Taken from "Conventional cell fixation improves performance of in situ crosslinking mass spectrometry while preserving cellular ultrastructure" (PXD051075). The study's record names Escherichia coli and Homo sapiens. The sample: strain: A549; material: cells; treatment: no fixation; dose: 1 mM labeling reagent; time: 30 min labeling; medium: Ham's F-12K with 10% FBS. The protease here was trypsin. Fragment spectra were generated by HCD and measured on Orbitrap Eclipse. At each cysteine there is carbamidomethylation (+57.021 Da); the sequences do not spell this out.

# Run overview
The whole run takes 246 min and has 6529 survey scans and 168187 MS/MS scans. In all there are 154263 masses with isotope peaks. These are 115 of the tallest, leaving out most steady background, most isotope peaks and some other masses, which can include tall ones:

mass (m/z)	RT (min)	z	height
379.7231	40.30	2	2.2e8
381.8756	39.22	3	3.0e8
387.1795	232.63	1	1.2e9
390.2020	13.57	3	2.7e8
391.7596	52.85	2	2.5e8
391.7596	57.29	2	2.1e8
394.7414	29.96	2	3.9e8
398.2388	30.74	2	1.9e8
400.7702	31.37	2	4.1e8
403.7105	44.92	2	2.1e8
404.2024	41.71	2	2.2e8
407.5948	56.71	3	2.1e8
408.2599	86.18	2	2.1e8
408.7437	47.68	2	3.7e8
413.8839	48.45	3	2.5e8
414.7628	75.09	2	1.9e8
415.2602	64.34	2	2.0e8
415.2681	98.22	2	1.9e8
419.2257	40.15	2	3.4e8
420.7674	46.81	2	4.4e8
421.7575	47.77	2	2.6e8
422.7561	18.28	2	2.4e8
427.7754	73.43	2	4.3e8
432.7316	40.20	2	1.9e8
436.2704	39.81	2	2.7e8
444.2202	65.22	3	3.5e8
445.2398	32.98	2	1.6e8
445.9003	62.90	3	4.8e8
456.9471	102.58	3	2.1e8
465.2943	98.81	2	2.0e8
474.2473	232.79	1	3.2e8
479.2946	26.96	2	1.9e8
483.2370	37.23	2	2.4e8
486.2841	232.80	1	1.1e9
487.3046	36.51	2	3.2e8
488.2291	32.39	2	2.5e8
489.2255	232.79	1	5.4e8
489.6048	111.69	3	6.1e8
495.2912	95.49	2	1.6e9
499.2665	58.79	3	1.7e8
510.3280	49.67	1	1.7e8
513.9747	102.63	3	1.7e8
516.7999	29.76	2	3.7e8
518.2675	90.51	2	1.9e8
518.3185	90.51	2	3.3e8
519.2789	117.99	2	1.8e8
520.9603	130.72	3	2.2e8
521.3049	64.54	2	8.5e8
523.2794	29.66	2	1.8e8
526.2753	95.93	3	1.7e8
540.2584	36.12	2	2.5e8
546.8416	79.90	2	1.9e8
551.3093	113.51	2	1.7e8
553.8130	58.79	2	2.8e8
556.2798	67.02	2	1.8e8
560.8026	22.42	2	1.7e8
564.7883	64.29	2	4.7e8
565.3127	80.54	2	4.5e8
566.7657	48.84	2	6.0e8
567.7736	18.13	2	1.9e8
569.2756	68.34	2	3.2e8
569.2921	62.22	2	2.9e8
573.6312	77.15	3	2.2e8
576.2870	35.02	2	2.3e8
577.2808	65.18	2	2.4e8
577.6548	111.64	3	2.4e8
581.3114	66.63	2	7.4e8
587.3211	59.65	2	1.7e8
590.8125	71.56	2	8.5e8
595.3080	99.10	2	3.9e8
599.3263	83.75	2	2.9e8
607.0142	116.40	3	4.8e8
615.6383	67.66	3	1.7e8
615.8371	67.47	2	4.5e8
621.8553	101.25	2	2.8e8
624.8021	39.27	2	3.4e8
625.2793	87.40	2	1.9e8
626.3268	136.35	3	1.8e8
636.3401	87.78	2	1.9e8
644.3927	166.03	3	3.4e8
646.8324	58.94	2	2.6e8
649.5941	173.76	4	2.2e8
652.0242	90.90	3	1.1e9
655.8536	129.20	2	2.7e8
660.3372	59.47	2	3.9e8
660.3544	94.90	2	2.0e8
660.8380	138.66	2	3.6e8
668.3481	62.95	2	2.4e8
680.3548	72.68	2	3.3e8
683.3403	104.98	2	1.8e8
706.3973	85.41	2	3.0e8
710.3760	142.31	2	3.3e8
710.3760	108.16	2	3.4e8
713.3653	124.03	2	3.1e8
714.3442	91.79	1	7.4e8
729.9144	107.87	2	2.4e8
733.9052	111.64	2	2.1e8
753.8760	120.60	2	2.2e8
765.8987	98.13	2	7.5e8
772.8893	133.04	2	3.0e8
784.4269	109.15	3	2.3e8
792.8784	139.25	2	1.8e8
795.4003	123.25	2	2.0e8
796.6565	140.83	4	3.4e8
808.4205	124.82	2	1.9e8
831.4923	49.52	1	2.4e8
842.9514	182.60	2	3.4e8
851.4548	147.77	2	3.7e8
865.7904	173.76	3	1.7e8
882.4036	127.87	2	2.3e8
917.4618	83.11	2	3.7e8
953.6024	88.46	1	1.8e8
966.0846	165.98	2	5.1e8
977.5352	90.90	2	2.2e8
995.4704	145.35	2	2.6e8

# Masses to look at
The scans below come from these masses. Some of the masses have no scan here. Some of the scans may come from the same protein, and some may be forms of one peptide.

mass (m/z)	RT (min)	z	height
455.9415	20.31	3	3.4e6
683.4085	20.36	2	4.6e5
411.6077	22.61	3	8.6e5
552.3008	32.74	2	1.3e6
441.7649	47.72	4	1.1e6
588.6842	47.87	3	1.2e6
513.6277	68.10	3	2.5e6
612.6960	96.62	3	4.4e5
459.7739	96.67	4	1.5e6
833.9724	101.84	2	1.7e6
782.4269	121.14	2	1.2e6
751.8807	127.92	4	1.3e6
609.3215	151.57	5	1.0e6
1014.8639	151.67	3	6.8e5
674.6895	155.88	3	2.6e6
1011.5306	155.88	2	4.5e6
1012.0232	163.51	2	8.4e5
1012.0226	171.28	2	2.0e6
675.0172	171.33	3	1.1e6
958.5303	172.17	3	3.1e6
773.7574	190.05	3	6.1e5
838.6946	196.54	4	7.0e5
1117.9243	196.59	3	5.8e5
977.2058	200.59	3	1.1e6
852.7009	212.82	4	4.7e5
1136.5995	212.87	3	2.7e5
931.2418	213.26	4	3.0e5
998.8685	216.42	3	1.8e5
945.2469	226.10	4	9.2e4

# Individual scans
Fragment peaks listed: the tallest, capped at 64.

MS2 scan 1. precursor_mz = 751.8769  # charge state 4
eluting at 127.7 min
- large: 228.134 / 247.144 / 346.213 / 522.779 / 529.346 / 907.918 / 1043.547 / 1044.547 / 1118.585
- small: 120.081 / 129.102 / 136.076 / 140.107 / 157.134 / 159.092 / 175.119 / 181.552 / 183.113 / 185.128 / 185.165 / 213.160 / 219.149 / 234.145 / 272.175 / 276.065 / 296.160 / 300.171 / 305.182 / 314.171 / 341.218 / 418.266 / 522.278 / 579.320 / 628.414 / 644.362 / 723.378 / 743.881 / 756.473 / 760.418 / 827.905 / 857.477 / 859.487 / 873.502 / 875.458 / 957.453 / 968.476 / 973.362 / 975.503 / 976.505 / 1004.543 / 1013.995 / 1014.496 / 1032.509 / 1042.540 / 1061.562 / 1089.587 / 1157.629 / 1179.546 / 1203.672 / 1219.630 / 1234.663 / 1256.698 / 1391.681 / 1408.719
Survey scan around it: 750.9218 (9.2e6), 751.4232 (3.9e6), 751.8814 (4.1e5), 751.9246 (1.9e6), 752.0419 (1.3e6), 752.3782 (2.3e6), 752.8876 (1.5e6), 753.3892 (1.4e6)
Leading candidate: LAIEAGFHHIDSAHVYNNEEQVGLAIR as its M+1 isotope
ID confidence: probable, 90%
Alternatives: none
From: Aldo-keto reductase family 1 member C2 (AKR1C2, P52895)
Marked peaks: immonium F (120.081), immonium Y (136.076), a2 (157.134), y1 (175.119), b2 (185.128), y5 (529.346), y6 (628.414), y13-H2O^2 (743.881), y7 (756.473), b9 (976.505), b10 (1089.587), b21-H2O^2 (1179.546)

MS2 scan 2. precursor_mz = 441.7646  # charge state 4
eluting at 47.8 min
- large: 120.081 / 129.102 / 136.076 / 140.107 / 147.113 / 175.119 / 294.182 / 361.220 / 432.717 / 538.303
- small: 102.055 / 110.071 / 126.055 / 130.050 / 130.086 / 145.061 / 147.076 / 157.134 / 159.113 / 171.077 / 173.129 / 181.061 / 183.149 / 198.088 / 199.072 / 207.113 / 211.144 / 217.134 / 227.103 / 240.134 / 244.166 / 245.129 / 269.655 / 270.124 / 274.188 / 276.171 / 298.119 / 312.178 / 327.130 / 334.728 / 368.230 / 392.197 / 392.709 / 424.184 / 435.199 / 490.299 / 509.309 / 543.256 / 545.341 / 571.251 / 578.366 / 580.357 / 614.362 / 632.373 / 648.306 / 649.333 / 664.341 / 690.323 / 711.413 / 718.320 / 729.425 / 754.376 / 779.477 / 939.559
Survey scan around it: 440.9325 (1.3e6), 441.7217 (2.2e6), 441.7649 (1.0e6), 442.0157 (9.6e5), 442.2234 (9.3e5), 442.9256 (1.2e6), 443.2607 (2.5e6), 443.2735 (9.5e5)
Leading candidate: ESLKPAAKPLPSK[+56.0262]SVR
ID confidence: possible, 40%
Alternatives: none
From: Microtubule-associated protein 1B (MAP1B, P46821), if the peptide is right
Marked peaks: a1 (102.055), y1 (175.119), b2-H2O (199.072), int. PAA (240.134), y2 (274.188), y3 (361.220), int. KPAA (368.230), b10-H2O^2 (509.309), y4 (545.341), int. PAAKPL (578.366), y5-H2O (614.362), y5 (632.373), y6-H2O (711.413), y6 (729.425), y8 (939.559)

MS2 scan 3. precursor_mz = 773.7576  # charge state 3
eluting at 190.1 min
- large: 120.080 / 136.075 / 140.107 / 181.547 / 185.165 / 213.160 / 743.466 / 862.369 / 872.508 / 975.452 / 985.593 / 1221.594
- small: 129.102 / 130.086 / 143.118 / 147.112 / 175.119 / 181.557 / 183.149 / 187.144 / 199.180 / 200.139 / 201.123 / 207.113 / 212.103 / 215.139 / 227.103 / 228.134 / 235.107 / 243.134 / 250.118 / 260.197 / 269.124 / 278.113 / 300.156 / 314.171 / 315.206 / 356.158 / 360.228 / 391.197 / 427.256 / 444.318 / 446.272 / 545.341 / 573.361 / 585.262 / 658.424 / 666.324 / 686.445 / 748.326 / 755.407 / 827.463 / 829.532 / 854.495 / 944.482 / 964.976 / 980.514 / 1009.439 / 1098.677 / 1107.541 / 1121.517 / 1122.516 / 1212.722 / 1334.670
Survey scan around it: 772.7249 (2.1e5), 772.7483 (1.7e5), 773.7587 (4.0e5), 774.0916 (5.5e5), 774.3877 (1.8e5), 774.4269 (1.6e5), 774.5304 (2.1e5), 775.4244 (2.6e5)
Leading candidate: VLFPGNSTQYNILEGLEK[+56.0262]LK
ID confidence: probable, 90%
Alternatives: none
From: Microtubule-associated protein 1B (MAP1B, P46821)
Marked peaks: immonium F (120.080), y1-H2O (129.102), y1-NH3 (130.086), immonium Y (136.075), y1 (147.112), a2 (185.165), int. NI-CO (200.139), b2 (213.160), int. LE-CO (215.139), int. NI (228.134), int. LE (243.134), int. YN-CO (250.118), y2 (260.197), int. PGN (269.124), int. YN (278.113), int. LEG (300.156), int. EK[+56.0262] (314.171), int. PGNS (356.158), b3 (360.228), int. YNI (391.197), int. LEK[+56.0262] (427.256), y3 (444.318), y4 (573.361), int. PGNSTQ (585.262), y5 (686.445), y6 (743.466), y7-H2O (854.495), y7 (872.508), b9 (944.482), y17^2 (980.514), y8 (985.593), y9 (1098.677), b10 (1107.541), y10 (1212.722), b11 (1221.594), b12 (1334.670)

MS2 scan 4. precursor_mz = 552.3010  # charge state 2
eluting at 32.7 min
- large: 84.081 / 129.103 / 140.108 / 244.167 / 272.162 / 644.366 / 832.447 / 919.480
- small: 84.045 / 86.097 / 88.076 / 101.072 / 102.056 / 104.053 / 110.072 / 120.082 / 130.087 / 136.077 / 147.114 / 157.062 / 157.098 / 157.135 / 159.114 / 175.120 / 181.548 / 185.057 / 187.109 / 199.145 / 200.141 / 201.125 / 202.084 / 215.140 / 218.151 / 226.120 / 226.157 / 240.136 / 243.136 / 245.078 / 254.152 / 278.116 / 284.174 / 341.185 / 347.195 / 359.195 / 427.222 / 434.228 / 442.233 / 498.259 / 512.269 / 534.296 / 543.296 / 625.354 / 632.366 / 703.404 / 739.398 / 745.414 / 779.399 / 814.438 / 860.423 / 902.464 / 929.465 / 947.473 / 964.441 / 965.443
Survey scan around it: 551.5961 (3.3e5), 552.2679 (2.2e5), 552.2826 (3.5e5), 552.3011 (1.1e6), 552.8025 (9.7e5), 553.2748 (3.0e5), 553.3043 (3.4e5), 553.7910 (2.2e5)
Leading candidate: K[+56.0262]SSTPLSEAK
ID confidence: likely, 80%
Alternatives: [+56.0262]-KSSTPLSEAK - unlikely, 10%
Same sequence; the site is what is uncertain.
From: Microtubule-associated protein 1B (MAP1B, P46821)
Marked peaks for the first candidate: immonium E-H2O (84.045), immonium K-NH3 (84.081), immonium L/I (86.097), immonium E (102.056), y1-H2O (129.103), y1-NH3 (130.087), y1 (147.114), a1 (157.135), y2-H2O (200.141), y2-NH3 (201.125), y2 (218.151), a2 (244.167), b2-H2O (254.152), b2 (272.162), b3-H2O (341.185), y3 (347.195), b3 (359.195), int. PLSE (427.222), y4 (434.228), b4-H2O (442.233), int. PLSEA (498.259), prec-H2O^2 (543.296), y6 (644.366), b7-H2O (739.398), y7 (745.414), y8-H2O (814.438), y8 (832.447), y9 (919.480)

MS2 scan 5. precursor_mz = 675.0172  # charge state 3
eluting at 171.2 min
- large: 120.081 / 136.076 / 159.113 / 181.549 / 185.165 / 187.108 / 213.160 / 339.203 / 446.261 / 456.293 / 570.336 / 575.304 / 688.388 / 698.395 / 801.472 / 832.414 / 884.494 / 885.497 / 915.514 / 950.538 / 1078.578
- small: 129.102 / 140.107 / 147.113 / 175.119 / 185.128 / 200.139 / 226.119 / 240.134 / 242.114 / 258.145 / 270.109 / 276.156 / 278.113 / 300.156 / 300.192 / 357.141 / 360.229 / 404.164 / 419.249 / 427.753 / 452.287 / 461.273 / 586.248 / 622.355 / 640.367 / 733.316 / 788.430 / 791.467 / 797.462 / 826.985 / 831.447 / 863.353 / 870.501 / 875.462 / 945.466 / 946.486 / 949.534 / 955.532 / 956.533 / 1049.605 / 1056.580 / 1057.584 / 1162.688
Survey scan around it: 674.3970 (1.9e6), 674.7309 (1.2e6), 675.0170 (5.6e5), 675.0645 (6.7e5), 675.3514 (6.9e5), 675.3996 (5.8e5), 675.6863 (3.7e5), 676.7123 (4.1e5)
Compared with scan 3, this peptide measures about 296.22 Da lighter. Recurring here: that scan's b2, b3 and y1. Moved by the same mass, divided by the ion's charge: that scan's y17^2 to 832.414 (y15^2 here).
Leading candidate: VLFPGN[+0.9840]STQYNILEGLEK
ID confidence: probable, 85%
Alternatives: VLFPGNSTQ[+0.9840]YNILEGLEK - unlikely, 10%
Same sequence; the site is what is uncertain.
From: Microtubule-associated protein 1B (MAP1B, P46821)
Marked peaks for the first candidate: immonium F (120.081), y1-H2O (129.102), immonium Y (136.076), y1 (147.113), a2 (185.165), b2 (213.160), y2-H2O (258.145), int. PGN[+0.9840] (270.109), y2 (276.156), int. YN (278.113), int. LEG (300.156), int. PGN[+0.9840]S (357.141), b3 (360.229), y4 (446.261), y5 (575.304), int. PGN[+0.9840]STQ (586.248), y6 (688.388), y7 (801.472), y15^2 (832.414), y8 (915.514), b9 (945.466), y9 (1078.578)

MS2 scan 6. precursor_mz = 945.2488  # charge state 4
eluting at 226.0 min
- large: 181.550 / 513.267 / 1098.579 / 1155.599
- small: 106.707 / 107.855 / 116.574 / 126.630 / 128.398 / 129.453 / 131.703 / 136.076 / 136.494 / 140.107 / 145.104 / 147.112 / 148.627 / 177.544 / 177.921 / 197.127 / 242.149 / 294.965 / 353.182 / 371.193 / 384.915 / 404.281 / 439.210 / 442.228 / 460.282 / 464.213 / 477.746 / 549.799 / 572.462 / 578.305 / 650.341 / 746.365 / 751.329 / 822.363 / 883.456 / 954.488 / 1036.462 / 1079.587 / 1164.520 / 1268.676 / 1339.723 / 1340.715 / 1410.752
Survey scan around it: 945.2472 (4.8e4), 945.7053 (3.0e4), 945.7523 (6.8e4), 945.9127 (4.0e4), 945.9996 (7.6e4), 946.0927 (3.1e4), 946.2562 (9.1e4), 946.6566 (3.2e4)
Leading candidate: EGK[+56.0262]AAEAVAAAVGTGATTAAVMAAAGIAAIGPAK[+56.0262]ELEAER
ID confidence: possible, 40%
Alternatives: none
From: Microtubule-associated protein 1B (MAP1B, P46821), if the peptide is right
Marked peaks: int. GK[+56.0262] (242.149), b3-H2O (353.182), b3 (371.193), b4 (442.228), b10^2 (477.746), b5 (513.267), y9^2 (549.799), y10^2 (578.305), y6 (746.365), b9 (883.456), b10 (954.488), y9 (1098.579), y10 (1155.599), y11 (1268.676), y12 (1339.723), b31^2 (1340.715), y13 (1410.752)

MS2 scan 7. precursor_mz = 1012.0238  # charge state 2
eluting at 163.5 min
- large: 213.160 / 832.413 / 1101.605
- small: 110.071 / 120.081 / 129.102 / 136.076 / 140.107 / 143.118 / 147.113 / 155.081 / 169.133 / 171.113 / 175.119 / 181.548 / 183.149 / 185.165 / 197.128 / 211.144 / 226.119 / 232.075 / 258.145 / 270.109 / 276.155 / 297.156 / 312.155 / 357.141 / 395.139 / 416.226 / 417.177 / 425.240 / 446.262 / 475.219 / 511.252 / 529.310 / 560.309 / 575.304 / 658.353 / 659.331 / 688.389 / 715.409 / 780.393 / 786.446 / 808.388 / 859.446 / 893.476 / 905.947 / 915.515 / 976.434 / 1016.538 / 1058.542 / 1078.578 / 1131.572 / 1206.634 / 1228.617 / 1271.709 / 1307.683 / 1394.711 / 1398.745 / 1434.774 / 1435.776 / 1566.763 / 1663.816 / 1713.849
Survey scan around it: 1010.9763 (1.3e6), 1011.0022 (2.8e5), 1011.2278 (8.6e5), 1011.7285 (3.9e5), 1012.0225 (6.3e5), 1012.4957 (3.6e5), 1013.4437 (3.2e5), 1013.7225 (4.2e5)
Same neutral mass as scan 5, in a different charge state, but 8 min earlier. Recurring here: that scan's y1, y2, y4, y5, y6, y8, y9 and y15^2.
Leading candidate: VLFPGN[+0.9840]STQYNILEGLEK
ID confidence: confident, 99%
Alternatives: none
From: Microtubule-associated protein 1B (MAP1B, P46821)
Marked peaks: immonium F (120.081), y1-H2O (129.102), immonium Y (136.076), y1 (147.113), a2 (185.165), b2 (213.160), y2-H2O (258.145), int. PGN[+0.9840] (270.109), y2 (276.155), int. PGN[+0.9840]S (357.141), int. FPGN[+0.9840] (417.177), y4 (446.262), y5 (575.304), y6 (688.389), y15^2 (832.413), y16^2 (905.947), y8 (915.515), y9 (1078.578), y10 (1206.634), y11 (1307.683), y12 (1394.711), y14 (1566.763), y15 (1663.816)

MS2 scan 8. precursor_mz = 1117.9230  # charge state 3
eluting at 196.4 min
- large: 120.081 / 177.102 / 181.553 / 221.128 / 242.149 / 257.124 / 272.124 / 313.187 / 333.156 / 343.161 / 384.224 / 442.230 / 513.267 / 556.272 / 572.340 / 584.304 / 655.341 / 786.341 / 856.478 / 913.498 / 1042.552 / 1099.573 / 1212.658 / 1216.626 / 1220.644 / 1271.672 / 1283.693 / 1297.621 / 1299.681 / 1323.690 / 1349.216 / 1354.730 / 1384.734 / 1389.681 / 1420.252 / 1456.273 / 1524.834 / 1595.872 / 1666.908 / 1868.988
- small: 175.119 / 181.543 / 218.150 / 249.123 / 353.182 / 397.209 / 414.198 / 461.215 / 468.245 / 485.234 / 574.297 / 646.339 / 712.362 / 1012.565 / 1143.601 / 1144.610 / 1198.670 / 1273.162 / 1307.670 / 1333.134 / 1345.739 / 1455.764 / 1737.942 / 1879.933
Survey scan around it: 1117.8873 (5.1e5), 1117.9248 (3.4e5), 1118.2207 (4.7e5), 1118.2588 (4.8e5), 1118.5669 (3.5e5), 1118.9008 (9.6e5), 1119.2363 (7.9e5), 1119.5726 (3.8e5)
Leading candidate: AAEAVAAAVGTGATTAAVMAAAGIAAIGPAKELEAER
ID confidence: confident, 99%
Alternatives: none
From: Microtubule-associated protein 1B (MAP1B, P46821)
Marked peaks: y1 (175.119), int. AVA (242.149), b3 (272.124), int. AVAA (313.187), b4 (343.161), b5 (442.230), b6 (513.267), b7 (584.304), b8 (655.341), y9 (1042.552), y10 (1099.573), y11 (1212.658), y26^2 (1220.644), y12 (1283.693), y28^2 (1299.681), y29^2 (1349.216), y13 (1354.730), y31^2 (1420.252), y32^2 (1455.764), y32^2 iso1 (1456.273), y15 (1524.834), y16 (1595.872), y17 (1666.908), y18 (1737.942), y19 (1868.988)

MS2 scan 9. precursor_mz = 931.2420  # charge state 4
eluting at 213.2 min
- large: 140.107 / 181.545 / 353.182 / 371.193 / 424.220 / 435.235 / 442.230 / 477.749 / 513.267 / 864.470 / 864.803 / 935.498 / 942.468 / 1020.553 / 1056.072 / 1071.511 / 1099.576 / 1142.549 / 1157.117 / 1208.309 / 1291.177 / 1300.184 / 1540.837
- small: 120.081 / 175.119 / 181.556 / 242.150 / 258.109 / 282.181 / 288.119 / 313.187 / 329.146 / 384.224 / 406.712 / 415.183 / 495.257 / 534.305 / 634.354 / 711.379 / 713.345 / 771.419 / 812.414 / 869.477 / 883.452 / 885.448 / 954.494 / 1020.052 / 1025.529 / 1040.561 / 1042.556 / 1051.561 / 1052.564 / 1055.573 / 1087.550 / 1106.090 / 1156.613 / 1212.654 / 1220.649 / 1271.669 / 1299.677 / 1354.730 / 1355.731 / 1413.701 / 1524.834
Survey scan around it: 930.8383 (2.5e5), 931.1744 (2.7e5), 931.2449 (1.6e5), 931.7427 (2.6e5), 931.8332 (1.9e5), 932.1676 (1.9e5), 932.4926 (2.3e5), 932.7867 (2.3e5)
Compared with scan 8, this peptide measures about 370.19 Da heavier. Recurring here: scan 8's y1, y9, y10, y11, y13, y15, y26^2 and y28^2. Shifted by that mass: that scan's b4 to 713.345 (b7 here), b5 to 812.414 (b8 here), b6 to 883.452 (b9 here), b7 to 954.494 (b10 here), b8 to 1025.529 (b11 here).
Leading candidate: EGK[+56.0262]AAEAVAAAVGTGATTAAVMAAAGIAAIGPAKELEAER
ID confidence: probable, 85%
Alternatives: none
From: Microtubule-associated protein 1B (MAP1B, P46821)
Marked peaks: y1 (175.119), int. GK[+56.0262] (242.150), int. GK[+56.0262]A (313.187), b3-H2O (353.182), b3 (371.193), int. GK[+56.0262]AA (384.224), b8^2 (406.712), b4-H2O (424.220), b4 (442.230), b10^2 (477.749), b5-H2O (495.257), b5 (513.267), b7 (713.345), y24^3 (771.419), b8 (812.414), y18^2 (869.477), b9 (883.452), b10 (954.494), y21^2 (1020.052), y21^2 iso1 (1020.553), b11 (1025.529), y9 (1042.556), y22^2 (1055.573), y22^2 iso1 (1056.072), y10 (1099.576), y23^2 (1106.090), y24^2 (1156.613), y24^2 iso1 (1157.117), y11 (1212.654), y26^2 (1220.649), y28-NH3^2 (1291.177), y28^2 (1299.677), y28^2 iso1 (1300.184), y13 (1354.730), y13 iso1 (1355.731), y15 (1524.834), y34^2 (1540.837)

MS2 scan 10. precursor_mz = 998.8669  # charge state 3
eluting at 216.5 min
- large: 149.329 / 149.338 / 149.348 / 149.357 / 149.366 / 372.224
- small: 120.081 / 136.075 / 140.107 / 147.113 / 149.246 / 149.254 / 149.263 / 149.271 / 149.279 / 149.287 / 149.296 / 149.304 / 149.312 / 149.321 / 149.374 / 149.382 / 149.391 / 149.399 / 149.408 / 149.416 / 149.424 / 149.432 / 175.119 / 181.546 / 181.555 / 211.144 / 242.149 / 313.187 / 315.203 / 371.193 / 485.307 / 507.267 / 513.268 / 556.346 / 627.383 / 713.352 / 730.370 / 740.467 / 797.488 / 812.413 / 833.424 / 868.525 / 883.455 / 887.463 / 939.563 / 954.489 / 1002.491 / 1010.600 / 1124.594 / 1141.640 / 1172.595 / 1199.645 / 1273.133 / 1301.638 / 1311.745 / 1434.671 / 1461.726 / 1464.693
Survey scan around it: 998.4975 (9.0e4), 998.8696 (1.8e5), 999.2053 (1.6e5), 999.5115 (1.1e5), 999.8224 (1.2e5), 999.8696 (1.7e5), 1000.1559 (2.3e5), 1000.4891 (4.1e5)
Compared with scan 9, the neutral mass is about 727.36 Da lighter. Shared peaks include scan 9's b3, b5, b7, b8, b9 and b10. Moved by the same mass: that scan's y9 to 315.203 (y3 here), y10 to 372.224 (y4 here), y13 to 627.383 (y7 here), y15 to 797.488 (y9 here).
Leading candidate: EGK[+56.0262]AAEAVAAAVGTGATTAAVMAAAGIAAIGPAK
ID confidence: likely, 80%
Alternatives: none
From: Microtubule-associated protein 1B (MAP1B, P46821), if the peptide is right
Marked peaks: y1 (147.113), int. AVA (242.149), int. GK[+56.0262]A (313.187), y3 (315.203), b3 (371.193), y4 (372.224), y5 (485.307), b5 (513.268), y6 (556.346), y7 (627.383), b7 (713.352), y8 (740.467), y9 (797.488), b8 (812.413), b19-H2O^2 (833.424), y10 (868.525), b9 (883.455), y11 (939.563), b10 (954.489), y12 (1010.600), b12 (1124.594), y13 (1141.640), y15 (1311.745)

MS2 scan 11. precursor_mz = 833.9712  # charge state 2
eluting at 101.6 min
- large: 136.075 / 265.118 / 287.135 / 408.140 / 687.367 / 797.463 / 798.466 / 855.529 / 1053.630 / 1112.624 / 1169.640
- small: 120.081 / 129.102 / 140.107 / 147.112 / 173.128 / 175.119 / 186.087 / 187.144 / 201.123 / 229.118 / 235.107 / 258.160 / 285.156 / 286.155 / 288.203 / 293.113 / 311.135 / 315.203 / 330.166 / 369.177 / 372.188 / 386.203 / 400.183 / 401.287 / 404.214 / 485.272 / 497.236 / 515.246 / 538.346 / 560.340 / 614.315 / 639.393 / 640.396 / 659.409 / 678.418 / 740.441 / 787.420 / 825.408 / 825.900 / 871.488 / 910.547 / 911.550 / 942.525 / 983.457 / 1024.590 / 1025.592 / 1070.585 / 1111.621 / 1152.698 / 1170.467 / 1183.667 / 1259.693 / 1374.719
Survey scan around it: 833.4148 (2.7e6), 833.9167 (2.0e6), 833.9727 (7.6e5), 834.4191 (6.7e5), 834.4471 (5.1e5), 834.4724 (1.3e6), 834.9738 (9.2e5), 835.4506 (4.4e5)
Leading candidate: DLTGQVPTPVVK[+56.0262]QTK
ID confidence: probable, 90%
Alternatives: none
From: Microtubule-associated protein 1B (MAP1B, P46821)
Marked peaks: y1-H2O (129.102), y1 (147.112), a2 (201.123), b2 (229.118), int. GQV (285.156), int. TGQ (287.135), b3 (330.166), b4-H2O (369.177), int. TGQV (386.203), b5-H2O (497.236), b5 (515.246), y4 (560.340), b6 (614.315), y5 (659.409), int. PTPVVK[+56.0262] (678.418), y7 (855.529), y9 (1053.630), y10 (1152.698)

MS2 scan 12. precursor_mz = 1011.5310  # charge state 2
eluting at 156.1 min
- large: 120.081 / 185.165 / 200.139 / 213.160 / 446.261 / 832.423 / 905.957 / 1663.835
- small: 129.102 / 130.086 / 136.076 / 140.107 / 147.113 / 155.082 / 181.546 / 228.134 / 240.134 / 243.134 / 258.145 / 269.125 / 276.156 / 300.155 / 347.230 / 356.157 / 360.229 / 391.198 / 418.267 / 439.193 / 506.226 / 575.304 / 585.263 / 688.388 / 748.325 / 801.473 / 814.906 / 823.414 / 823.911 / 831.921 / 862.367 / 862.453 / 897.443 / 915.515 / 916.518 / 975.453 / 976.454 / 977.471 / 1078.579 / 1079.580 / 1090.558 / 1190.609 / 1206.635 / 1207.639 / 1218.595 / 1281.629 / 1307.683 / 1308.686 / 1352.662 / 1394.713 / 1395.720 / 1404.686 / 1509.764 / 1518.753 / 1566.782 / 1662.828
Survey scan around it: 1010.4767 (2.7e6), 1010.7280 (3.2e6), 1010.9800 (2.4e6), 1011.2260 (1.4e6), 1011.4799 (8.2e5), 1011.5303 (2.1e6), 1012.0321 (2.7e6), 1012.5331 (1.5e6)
Relative to scan 5, this peptide measures about 0.98 Da lighter. Shared peaks include that scan's y1, y2, y4, y5, y6, y7, y8 and y9. Moved by the same mass, divided by the ion's charge: that scan's y15^2 to 831.921.
Leading candidate: VLFPGNSTQYNILEGLEK
ID confidence: confident, 99%
Alternatives: none
From: Microtubule-associated protein 1B (MAP1B, P46821)
Marked peaks: immonium F (120.081), y1-H2O (129.102), y1-NH3 (130.086), immonium Y (136.076), y1 (147.113), a2 (185.165), b2 (213.160), y2-H2O (258.145), int. PGN (269.125), y2 (276.156), int. LEG (300.155), int. PGNS (356.157), b3 (360.229), int. YNI (391.198), y4 (446.261), y5 (575.304), int. PGNSTQ (585.263), y6 (688.388), y7 (801.473), y15-NH3^2 (823.414), y15^2 (831.921), y8 (915.515), y8 iso1 (916.518), y9 (1078.579), y9 iso1 (1079.580), y10 (1206.635), y11 (1307.683), y12 (1394.713), y15 (1662.828)

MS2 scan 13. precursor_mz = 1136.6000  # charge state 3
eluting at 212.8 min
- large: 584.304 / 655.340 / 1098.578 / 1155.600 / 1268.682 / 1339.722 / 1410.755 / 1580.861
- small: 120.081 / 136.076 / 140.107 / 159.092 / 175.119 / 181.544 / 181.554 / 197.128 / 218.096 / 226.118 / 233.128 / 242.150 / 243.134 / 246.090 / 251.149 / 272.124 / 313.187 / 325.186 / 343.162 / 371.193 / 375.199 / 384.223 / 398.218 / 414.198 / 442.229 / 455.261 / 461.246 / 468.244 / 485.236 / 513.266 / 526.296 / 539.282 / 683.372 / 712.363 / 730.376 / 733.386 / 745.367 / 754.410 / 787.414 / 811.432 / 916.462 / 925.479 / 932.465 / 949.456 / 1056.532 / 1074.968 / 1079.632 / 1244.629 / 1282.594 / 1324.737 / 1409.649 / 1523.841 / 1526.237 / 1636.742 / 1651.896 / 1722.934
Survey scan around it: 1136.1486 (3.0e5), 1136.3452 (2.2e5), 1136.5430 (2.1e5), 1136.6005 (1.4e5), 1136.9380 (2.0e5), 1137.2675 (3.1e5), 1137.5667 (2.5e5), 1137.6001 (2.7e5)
Against scan 8, the neutral mass is about 56.03 Da heavier. Recurring here: that scan's b3, b4, b5, b6, b7, b8 and y1. Shifted by that mass: scan 8's y9 to 1098.578, y10 to 1155.600, y11 to 1268.682, y12 to 1339.722, y13 to 1410.755.
Leading candidate: AAEAVAAAVGTGATTAAVMAAAGIAAIGPAK[+56.0262]ELEAER
ID confidence: probable, 90%
Alternatives: none
From: Microtubule-associated protein 1B (MAP1B, P46821)
Marked peaks: y1 (175.119), int. GPA (226.118), int. AVA (242.150), int. EL (243.134), b3 (272.124), int. AVAA (313.187), b4 (343.162), int. AEAV (371.193), y3 (375.199), b5 (442.229), b6 (513.266), b7 (584.304), b8 (655.340), b9 (754.410), b10 (811.432), y9 (1098.578), y10 (1155.600), y11 (1268.682), y12 (1339.722), y13 (1410.755), y14 (1523.841), y15 (1580.861), y16 (1651.896), y17 (1722.934)

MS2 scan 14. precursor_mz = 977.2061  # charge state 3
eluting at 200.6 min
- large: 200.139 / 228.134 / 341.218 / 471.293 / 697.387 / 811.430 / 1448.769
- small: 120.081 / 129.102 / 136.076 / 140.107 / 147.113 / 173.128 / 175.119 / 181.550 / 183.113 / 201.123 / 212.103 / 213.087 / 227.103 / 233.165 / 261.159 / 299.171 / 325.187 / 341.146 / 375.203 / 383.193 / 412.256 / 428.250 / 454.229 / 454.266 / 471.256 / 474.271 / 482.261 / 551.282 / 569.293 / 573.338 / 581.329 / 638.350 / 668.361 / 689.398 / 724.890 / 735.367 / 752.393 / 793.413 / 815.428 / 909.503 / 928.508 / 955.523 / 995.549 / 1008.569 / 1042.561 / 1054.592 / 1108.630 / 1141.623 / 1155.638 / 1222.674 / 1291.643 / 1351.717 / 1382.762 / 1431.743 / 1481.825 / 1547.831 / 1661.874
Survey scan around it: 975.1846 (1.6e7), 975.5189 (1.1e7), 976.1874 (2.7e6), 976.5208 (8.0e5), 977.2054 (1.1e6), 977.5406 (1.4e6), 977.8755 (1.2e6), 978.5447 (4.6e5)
Leading candidate: NLISPDLGVVFLNVPENLK[+56.0262]NPEPNIK
ID confidence: probable, 90%
Alternatives: none
From: Microtubule-associated protein 1B (MAP1B, P46821)
Marked peaks: immonium F (120.081), y1-H2O (129.102), y1 (147.113), int. IS-CO (173.128), int. IS-H2O (183.113), a2 (200.139), int. IS (201.123), int. NP (212.103), int. PD (213.087), int. PE (227.103), b2 (228.134), int. FL-CO (233.165), int. FL (261.159), int. K[+56.0262]N (299.171), int. PNI (325.187), int. PEN (341.146), b3 (341.218), int. FLN (375.203), int. PDLG (383.193), int. NLK[+56.0262] (412.256), b4 (428.250), int. PENL (454.229), y4-NH3 (454.266), y4 (471.293), int. VFLN (474.271), int. PDLGV (482.261), int. PEPNI (551.282), int. PDLGVV (581.329), int. PENLK[+56.0262] (638.350), y6 (697.387), y12^2 (724.890), int. PENLK[+56.0262]N (752.393), b8-NH3 (793.413), y7 (811.430), b9 (909.503), y8 (995.549), b10 (1008.569), y9 (1108.630), b11 (1155.638), y10 (1222.674), y11 (1351.717), b13 (1382.762), y12-NH3 (1431.743), y12 (1448.769), b14 (1481.825), y13 (1547.831), y14 (1661.874)

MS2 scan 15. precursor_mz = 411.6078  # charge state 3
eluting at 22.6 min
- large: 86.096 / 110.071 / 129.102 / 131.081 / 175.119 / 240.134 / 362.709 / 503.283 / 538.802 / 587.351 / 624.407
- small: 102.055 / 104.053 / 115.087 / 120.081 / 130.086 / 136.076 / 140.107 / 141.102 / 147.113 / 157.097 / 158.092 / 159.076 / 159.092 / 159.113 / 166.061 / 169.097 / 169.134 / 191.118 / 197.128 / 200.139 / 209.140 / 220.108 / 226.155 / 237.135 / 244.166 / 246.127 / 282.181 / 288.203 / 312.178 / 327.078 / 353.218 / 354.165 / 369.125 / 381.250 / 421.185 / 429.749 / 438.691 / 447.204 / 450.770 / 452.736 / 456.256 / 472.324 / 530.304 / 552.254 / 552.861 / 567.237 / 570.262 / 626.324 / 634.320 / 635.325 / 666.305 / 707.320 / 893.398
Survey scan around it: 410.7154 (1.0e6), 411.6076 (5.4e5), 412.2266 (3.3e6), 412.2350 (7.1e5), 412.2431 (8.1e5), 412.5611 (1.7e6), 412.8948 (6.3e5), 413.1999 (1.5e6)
Leading candidate: K[+56.0262]PAALKPKVPK
ID confidence: unlikely, 30%
Alternatives: KPAALKPK[+56.0262]VPK - unlikely, 10%
Same sequence; the site is what is uncertain.
From: Microtubule-associated protein 1B (MAP1B, P46821), if the peptide is right
Marked peaks for the first candidate: immonium L/I (86.096), y1-H2O (129.102), y1-NH3 (130.086), y1 (147.113), y2-H2O (226.155), y2 (244.166), b2 (282.181), b3 (353.218)

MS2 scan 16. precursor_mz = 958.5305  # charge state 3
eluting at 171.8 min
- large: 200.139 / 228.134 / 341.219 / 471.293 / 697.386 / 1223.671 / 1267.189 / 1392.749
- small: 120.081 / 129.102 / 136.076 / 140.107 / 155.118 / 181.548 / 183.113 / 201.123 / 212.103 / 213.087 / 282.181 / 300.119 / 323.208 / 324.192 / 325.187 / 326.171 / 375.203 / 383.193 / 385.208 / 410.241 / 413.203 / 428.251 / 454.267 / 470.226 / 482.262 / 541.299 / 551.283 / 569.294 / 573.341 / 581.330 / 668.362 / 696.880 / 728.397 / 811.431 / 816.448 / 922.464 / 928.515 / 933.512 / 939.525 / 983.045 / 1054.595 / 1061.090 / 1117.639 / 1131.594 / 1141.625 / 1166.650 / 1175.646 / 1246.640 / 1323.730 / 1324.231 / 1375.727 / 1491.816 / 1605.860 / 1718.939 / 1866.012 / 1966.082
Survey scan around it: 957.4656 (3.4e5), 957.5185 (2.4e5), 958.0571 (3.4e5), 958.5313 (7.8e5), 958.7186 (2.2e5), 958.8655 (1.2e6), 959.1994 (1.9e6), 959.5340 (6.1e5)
Compared with scan 14, the neutral mass is about 56.03 Da lighter. Recurring here: that scan's b2, b3, b4, y4, y6 and y7. Shifted by that mass, divided by the ion's charge: that scan's y8 to 939.525, y10 to 1166.650, y12 to 1392.749, y12^2 to 696.880, y13 to 1491.816.
Leading candidate: NLISPDLGVVFLNVPENLKNPEPNIK
ID confidence: confident, 99%
Alternatives: none
From: Microtubule-associated protein 1B (MAP1B, P46821)
Marked peaks: immonium F (120.081), y1-H2O (129.102), int. IS-H2O (183.113), a2 (200.139), int. IS (201.123), int. NP (212.103), int. PD (213.087), b2 (228.134), int. SPD (300.119), b3-H2O (323.208), b3-NH3 (324.192), int. PNI (325.187), int. PDL (326.171), b3 (341.219), int. FLN (375.203), int. PDLG (383.193), int. DLGV (385.208), b4-H2O (410.241), int. ISPD (413.203), b4 (428.251), y4-NH3 (454.267), y4 (471.293), int. PDLGV (482.262), int. PEPNI (551.283), int. PDLGVV (581.330), y12^2 (696.880), y6 (697.386), y7 (811.431), y16^2 (933.512), y8 (939.525), y17^2 (983.045), y19^2 (1061.090), y20^2 (1117.639), y10 (1166.650), y22^2 (1223.671), y23^2 (1267.189), y24^2 (1323.730), y24^2 iso1 (1324.231), y12-NH3 (1375.727), y12 (1392.749), y13 (1491.816), y14 (1605.860), y15 (1718.939), y16 (1866.012)

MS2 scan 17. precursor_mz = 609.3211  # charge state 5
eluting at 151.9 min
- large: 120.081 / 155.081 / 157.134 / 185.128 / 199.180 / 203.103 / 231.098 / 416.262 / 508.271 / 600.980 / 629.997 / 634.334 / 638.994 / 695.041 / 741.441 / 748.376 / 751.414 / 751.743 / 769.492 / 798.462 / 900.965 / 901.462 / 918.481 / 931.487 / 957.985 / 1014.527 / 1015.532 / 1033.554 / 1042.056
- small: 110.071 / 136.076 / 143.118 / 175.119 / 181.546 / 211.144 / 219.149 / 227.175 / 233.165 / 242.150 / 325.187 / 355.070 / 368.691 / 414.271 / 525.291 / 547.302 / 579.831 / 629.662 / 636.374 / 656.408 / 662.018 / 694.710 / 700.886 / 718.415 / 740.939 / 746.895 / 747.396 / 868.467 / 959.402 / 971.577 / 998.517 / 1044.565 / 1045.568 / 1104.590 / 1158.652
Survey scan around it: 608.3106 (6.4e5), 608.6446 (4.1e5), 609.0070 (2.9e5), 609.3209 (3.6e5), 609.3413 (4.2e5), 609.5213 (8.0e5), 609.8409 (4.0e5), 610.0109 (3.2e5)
Leading candidate: HLDRVDSILLTHIGDDNLPGINSMLQR
ID confidence: confident, 99%
Alternatives: none
From: Microtubule-associated protein 1B (MAP1B, P46821)
Marked peaks: immonium H (110.071), y1 (175.119), int. NLP (325.187), b6^2 (368.691), y3 (416.262), y9^2 (508.271), b9^2 (525.291), y4 (547.302), b16^3 (600.980), y5 (634.334), b17^3 (638.994), b12^2 (700.886), y6 (748.376), b16^2 (900.965), y8-NH3 (901.462), y8 (918.481), y25^3 (931.487), b17^2 (957.985), y9-NH3 (998.517), b18^2 (1014.527), y9 (1015.532)

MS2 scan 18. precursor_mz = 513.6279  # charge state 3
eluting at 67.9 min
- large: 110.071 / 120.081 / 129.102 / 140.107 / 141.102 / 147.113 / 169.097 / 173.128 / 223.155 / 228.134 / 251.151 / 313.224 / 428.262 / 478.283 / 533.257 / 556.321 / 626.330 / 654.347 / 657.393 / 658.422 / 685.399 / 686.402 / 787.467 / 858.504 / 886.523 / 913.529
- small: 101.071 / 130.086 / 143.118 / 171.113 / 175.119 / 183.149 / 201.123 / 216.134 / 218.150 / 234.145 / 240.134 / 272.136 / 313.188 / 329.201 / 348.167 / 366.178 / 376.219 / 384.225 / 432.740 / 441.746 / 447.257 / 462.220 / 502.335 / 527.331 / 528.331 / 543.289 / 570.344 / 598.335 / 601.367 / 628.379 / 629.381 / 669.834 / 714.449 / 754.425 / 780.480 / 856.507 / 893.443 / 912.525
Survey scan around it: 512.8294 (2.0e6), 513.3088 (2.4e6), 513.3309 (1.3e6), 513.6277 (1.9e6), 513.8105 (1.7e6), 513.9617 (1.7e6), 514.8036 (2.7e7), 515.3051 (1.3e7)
Leading candidate: HLDFLKQPLATQK
ID confidence: confident, 99%
Alternatives: none
From: Microtubule-associated protein 1B (MAP1B, P46821)
Marked peaks: immonium Q (101.071), immonium H (110.071), immonium F (120.081), y1-H2O (129.102), y1-NH3 (130.086), y1 (147.113), a2 (223.155), b2 (251.151), y6^2 (329.201), b3-H2O (348.167), b3 (366.178), y3 (376.219), y7-H2O^2 (384.225), b7-H2O^2 (432.740), b7^2 (441.746), y4 (447.257), a5 (598.335), b5 (626.330), y6 (657.393), b6 (754.425)

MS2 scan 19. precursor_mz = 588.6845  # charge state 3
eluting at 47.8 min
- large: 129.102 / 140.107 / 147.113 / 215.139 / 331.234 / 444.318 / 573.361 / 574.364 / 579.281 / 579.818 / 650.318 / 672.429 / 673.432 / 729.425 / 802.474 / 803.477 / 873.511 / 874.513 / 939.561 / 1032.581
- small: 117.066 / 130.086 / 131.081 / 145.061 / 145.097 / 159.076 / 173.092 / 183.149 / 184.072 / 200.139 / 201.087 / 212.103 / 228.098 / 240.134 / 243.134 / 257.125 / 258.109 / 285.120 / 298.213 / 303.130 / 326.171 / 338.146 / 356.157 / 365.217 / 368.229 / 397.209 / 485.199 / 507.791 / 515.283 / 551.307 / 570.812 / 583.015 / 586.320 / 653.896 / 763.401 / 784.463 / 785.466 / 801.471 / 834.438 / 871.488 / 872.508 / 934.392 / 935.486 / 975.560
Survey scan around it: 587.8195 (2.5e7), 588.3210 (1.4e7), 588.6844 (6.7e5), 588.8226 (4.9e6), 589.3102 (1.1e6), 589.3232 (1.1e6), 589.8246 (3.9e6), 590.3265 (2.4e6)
Leading candidate: ESLKPAAKPLPSK[+56.0262]SVR
ID confidence: unlikely, 35%
Alternatives: none
From: Microtubule-associated protein 1B (MAP1B, P46821), if the peptide is right
Marked peaks: y6^2 (365.217), prec-NH3^3 (583.015), y12^2 (653.896), y6 (729.425), y8 (939.561)

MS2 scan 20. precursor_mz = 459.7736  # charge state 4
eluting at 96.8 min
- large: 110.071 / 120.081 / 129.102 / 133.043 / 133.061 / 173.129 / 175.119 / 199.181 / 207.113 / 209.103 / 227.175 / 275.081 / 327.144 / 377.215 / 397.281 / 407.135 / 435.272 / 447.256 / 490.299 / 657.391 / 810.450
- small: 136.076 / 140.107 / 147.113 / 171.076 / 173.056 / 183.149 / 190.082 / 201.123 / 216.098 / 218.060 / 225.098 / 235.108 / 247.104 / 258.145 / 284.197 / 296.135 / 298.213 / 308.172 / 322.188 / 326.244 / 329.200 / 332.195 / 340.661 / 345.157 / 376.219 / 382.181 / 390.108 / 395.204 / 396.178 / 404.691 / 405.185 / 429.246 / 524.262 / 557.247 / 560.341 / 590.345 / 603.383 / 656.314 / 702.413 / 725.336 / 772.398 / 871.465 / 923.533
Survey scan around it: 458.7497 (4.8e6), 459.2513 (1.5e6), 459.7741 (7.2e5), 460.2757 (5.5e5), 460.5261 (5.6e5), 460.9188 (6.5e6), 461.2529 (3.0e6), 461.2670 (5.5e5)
Against scan 18, this peptide measures about 297.20 Da heavier. Recurring here: that scan's y1, y3, y4, y6 and y6^2. Moved by the same mass, divided by the ion's charge: that scan's b5 to 923.533 (b7 here), b7^2 to 590.345 (b9^2 here).
Leading candidate: LK[+56.0262]HLDFLKQPLATQK
ID confidence: probable, 85%
Alternatives: none
From: Microtubule-associated protein 1B (MAP1B, P46821)
Marked peaks: immonium H (110.071), immonium F (120.081), y1-H2O (129.102), y1 (147.113), y2-NH3 (258.145), b2 (298.213), y6^2 (329.200), b5^2 (332.195), y3 (376.219), y4-H2O (429.246), b3 (435.272), y4 (447.256), y5 (560.341), b9^2 (590.345), y6 (657.391), b6 (810.450), b7 (923.533)

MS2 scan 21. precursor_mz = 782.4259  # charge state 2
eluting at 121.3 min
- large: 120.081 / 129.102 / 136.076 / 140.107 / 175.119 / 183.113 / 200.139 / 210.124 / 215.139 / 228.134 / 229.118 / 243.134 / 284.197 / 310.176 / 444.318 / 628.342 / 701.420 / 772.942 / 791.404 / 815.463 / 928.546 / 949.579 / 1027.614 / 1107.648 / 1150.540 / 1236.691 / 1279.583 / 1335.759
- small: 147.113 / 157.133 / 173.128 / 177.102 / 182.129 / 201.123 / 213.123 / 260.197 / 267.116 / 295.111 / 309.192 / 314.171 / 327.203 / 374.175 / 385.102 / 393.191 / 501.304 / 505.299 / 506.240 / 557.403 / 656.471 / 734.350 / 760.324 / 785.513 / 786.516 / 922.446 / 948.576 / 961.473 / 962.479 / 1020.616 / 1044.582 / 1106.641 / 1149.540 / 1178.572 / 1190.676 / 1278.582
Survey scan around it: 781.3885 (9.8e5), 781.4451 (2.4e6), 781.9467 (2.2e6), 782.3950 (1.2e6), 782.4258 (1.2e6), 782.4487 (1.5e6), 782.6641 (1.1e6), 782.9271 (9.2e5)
Leading candidate: LEMYVLNPVK[+56.0262]SSK
ID confidence: probable, 90%
Alternatives: none
From: Microtubule-associated protein 1B (MAP1B, P46821)
Marked peaks: y1-H2O (129.102), immonium Y (136.076), y1 (147.113), a2 (215.139), b2 (243.134), b3 (374.175), y4 (505.299), y6 (701.420), y7 (815.463), y8 (928.546), y9 (1027.614), y10 (1190.676)

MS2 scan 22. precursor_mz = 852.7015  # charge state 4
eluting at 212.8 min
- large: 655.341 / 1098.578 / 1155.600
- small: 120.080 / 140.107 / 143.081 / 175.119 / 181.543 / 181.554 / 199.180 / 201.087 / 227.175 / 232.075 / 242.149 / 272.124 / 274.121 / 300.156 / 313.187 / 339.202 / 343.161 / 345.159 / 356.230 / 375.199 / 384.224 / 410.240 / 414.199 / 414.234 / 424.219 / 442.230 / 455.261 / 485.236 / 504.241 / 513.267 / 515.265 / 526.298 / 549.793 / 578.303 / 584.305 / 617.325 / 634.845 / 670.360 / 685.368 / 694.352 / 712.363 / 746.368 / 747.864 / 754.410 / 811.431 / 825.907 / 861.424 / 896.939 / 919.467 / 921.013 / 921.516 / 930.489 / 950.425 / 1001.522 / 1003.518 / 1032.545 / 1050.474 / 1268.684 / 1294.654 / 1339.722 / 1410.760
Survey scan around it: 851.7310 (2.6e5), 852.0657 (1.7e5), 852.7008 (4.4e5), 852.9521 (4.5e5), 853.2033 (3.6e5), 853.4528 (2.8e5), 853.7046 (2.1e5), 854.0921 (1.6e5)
The same neutral mass as scan 13, at another charge and at about the same time. The peaks in common include that scan's b10, y1, y3, y9, y10, y11, y12 and y13.
Leading candidate: AAEAVAAAVGTGATTAAVMAAAGIAAIGPAK[+56.0262]ELEAER
ID confidence: probable, 90%
Alternatives: none
From: Microtubule-associated protein 1B (MAP1B, P46821)
Marked peaks: b2 (143.081), y1 (175.119), int. AE (201.087), int. AVA (242.149), b3 (272.124), int. MAA (274.121), int. EAV (300.156), int. AVAA (313.187), int. AIGP (339.202), b4 (343.161), int. MAAA (345.159), y3 (375.199), int. GPAK[+56.0262] (410.240), a5 (414.234), b5-H2O (424.219), b5 (442.230), y4 (504.241), b6 (513.267), y9^2 (549.793), y10^2 (578.303), b7 (584.305), y5 (617.325), y11^2 (634.845), b8 (655.341), y12^2 (670.360), y6 (746.368), b9 (754.410), b10 (811.431), y7 (930.489), y8 (1001.522), y9 (1098.578), y10 (1155.600), y11 (1268.684), y12 (1339.722), y13 (1410.760)

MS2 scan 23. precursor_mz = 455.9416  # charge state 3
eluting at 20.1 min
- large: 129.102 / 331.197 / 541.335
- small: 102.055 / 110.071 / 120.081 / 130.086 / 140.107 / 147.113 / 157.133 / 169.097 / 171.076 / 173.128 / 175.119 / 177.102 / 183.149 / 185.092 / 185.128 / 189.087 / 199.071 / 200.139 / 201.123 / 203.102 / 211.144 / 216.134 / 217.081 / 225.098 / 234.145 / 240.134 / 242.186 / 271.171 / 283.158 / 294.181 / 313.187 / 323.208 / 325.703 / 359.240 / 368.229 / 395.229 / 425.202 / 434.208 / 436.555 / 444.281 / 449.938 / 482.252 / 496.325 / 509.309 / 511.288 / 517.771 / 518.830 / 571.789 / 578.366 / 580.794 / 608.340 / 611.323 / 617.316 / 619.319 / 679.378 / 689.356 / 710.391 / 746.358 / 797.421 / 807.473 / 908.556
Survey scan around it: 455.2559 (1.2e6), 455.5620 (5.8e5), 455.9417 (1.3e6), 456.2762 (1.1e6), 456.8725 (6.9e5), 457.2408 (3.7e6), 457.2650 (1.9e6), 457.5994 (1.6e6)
Leading candidate: ESLKPAAKPLPSK
ID confidence: confident, 99%
Alternatives: none
From: Microtubule-associated protein 1B (MAP1B, P46821)
Marked peaks: a1 (102.055), y1-H2O (129.102), y1-NH3 (130.086), y1 (147.113), a2 (189.087), b2-H2O (199.071), y2-H2O (216.134), b2 (217.081), y2 (234.145), int. PAA (240.134), y5^2 (271.171), y3-H2O (313.187), y3 (331.197), int. KPAA (368.229), int. PLPS (395.229), y4 (444.281), prec-H2O^3 (449.938), b10-H2O^2 (509.309), y10^2 (518.830), y5 (541.335), int. PAAKPL (578.366), b6-H2O (608.340), b7-H2O (679.378), b8-H2O (807.473), y9 (908.556)

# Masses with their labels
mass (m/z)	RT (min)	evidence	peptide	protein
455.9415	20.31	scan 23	ESLKPAAKPLPSK	MAP1B
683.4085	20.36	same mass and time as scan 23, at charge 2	ESLKPAAKPLPSK	MAP1B
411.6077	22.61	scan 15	K[+56.0262]PAALKPKVPK (only a guess)	MAP1B, if the peptide is right
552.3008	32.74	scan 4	K[+56.0262]SSTPLSEAK (site uncertain)	MAP1B
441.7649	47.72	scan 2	ESLKPAAKPLPSK[+56.0262]SVR (only a guess)	MAP1B, if the peptide is right
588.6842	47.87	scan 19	ESLKPAAKPLPSK[+56.0262]SVR (only a guess)	MAP1B, if the peptide is right
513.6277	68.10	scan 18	HLDFLKQPLATQK	MAP1B
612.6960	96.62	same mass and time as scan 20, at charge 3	LK[+56.0262]HLDFLKQPLATQK	MAP1B
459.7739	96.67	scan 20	LK[+56.0262]HLDFLKQPLATQK	MAP1B
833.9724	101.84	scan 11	DLTGQVPTPVVK[+56.0262]QTK	MAP1B
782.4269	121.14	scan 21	LEMYVLNPVK[+56.0262]SSK	MAP1B
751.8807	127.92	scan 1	LAIEAGFHHIDSAHVYNNEEQVGLAIR as its M+1 isotope	AKR1C2
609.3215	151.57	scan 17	HLDRVDSILLTHIGDDNLPGINSMLQR	MAP1B
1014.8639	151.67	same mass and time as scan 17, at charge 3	HLDRVDSILLTHIGDDNLPGINSMLQR	MAP1B
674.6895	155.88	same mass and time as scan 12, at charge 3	VLFPGNSTQYNILEGLEK	MAP1B
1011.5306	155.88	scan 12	VLFPGNSTQYNILEGLEK	MAP1B
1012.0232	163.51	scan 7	VLFPGN[+0.9840]STQYNILEGLEK	MAP1B
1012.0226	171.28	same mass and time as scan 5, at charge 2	VLFPGN[+0.9840]STQYNILEGLEK (site uncertain)	MAP1B
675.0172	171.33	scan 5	VLFPGN[+0.9840]STQYNILEGLEK (site uncertain)	MAP1B
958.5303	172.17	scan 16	NLISPDLGVVFLNVPENLKNPEPNIK	MAP1B
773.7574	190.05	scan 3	VLFPGNSTQYNILEGLEK[+56.0262]LK	MAP1B
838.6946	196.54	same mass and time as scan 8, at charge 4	AAEAVAAAVGTGATTAAVMAAAGIAAIGPAKELEAER	MAP1B
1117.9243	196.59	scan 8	AAEAVAAAVGTGATTAAVMAAAGIAAIGPAKELEAER	MAP1B
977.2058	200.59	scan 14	NLISPDLGVVFLNVPENLK[+56.0262]NPEPNIK	MAP1B
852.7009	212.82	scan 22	AAEAVAAAVGTGATTAAVMAAAGIAAIGPAK[+56.0262]ELEAER	MAP1B
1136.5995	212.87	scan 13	AAEAVAAAVGTGATTAAVMAAAGIAAIGPAK[+56.0262]ELEAER	MAP1B
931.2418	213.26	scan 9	EGK[+56.0262]AAEAVAAAVGTGATTAAVMAAAGIAAIGPAKELEAER	MAP1B
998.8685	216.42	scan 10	EGK[+56.0262]AAEAVAAAVGTGATTAAVMAAAGIAAIGPAK (uncertain)	MAP1B, if the peptide is right
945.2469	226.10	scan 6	EGK[+56.0262]AAEAVAAAVGTGATTAAVMAAAGIAAIGPAK[+56.0262]ELEAER (only a guess)	MAP1B, if the peptide is right

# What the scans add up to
- Scans 3, 4, 5, 7, 8, 9, 11, 12, 13, 14, 16, 17, 18, 20, 21, 22 and 23: 12 peptides of Microtubule-associated protein 1B (MAP1B, P46821). These scans cover residues 300-326, 348-373, 420-432, 487-534, 543-555, 741-750 and 788-827 of its 2468 residues. Scans 2, 6, 10, 15 and 19 may belong here too.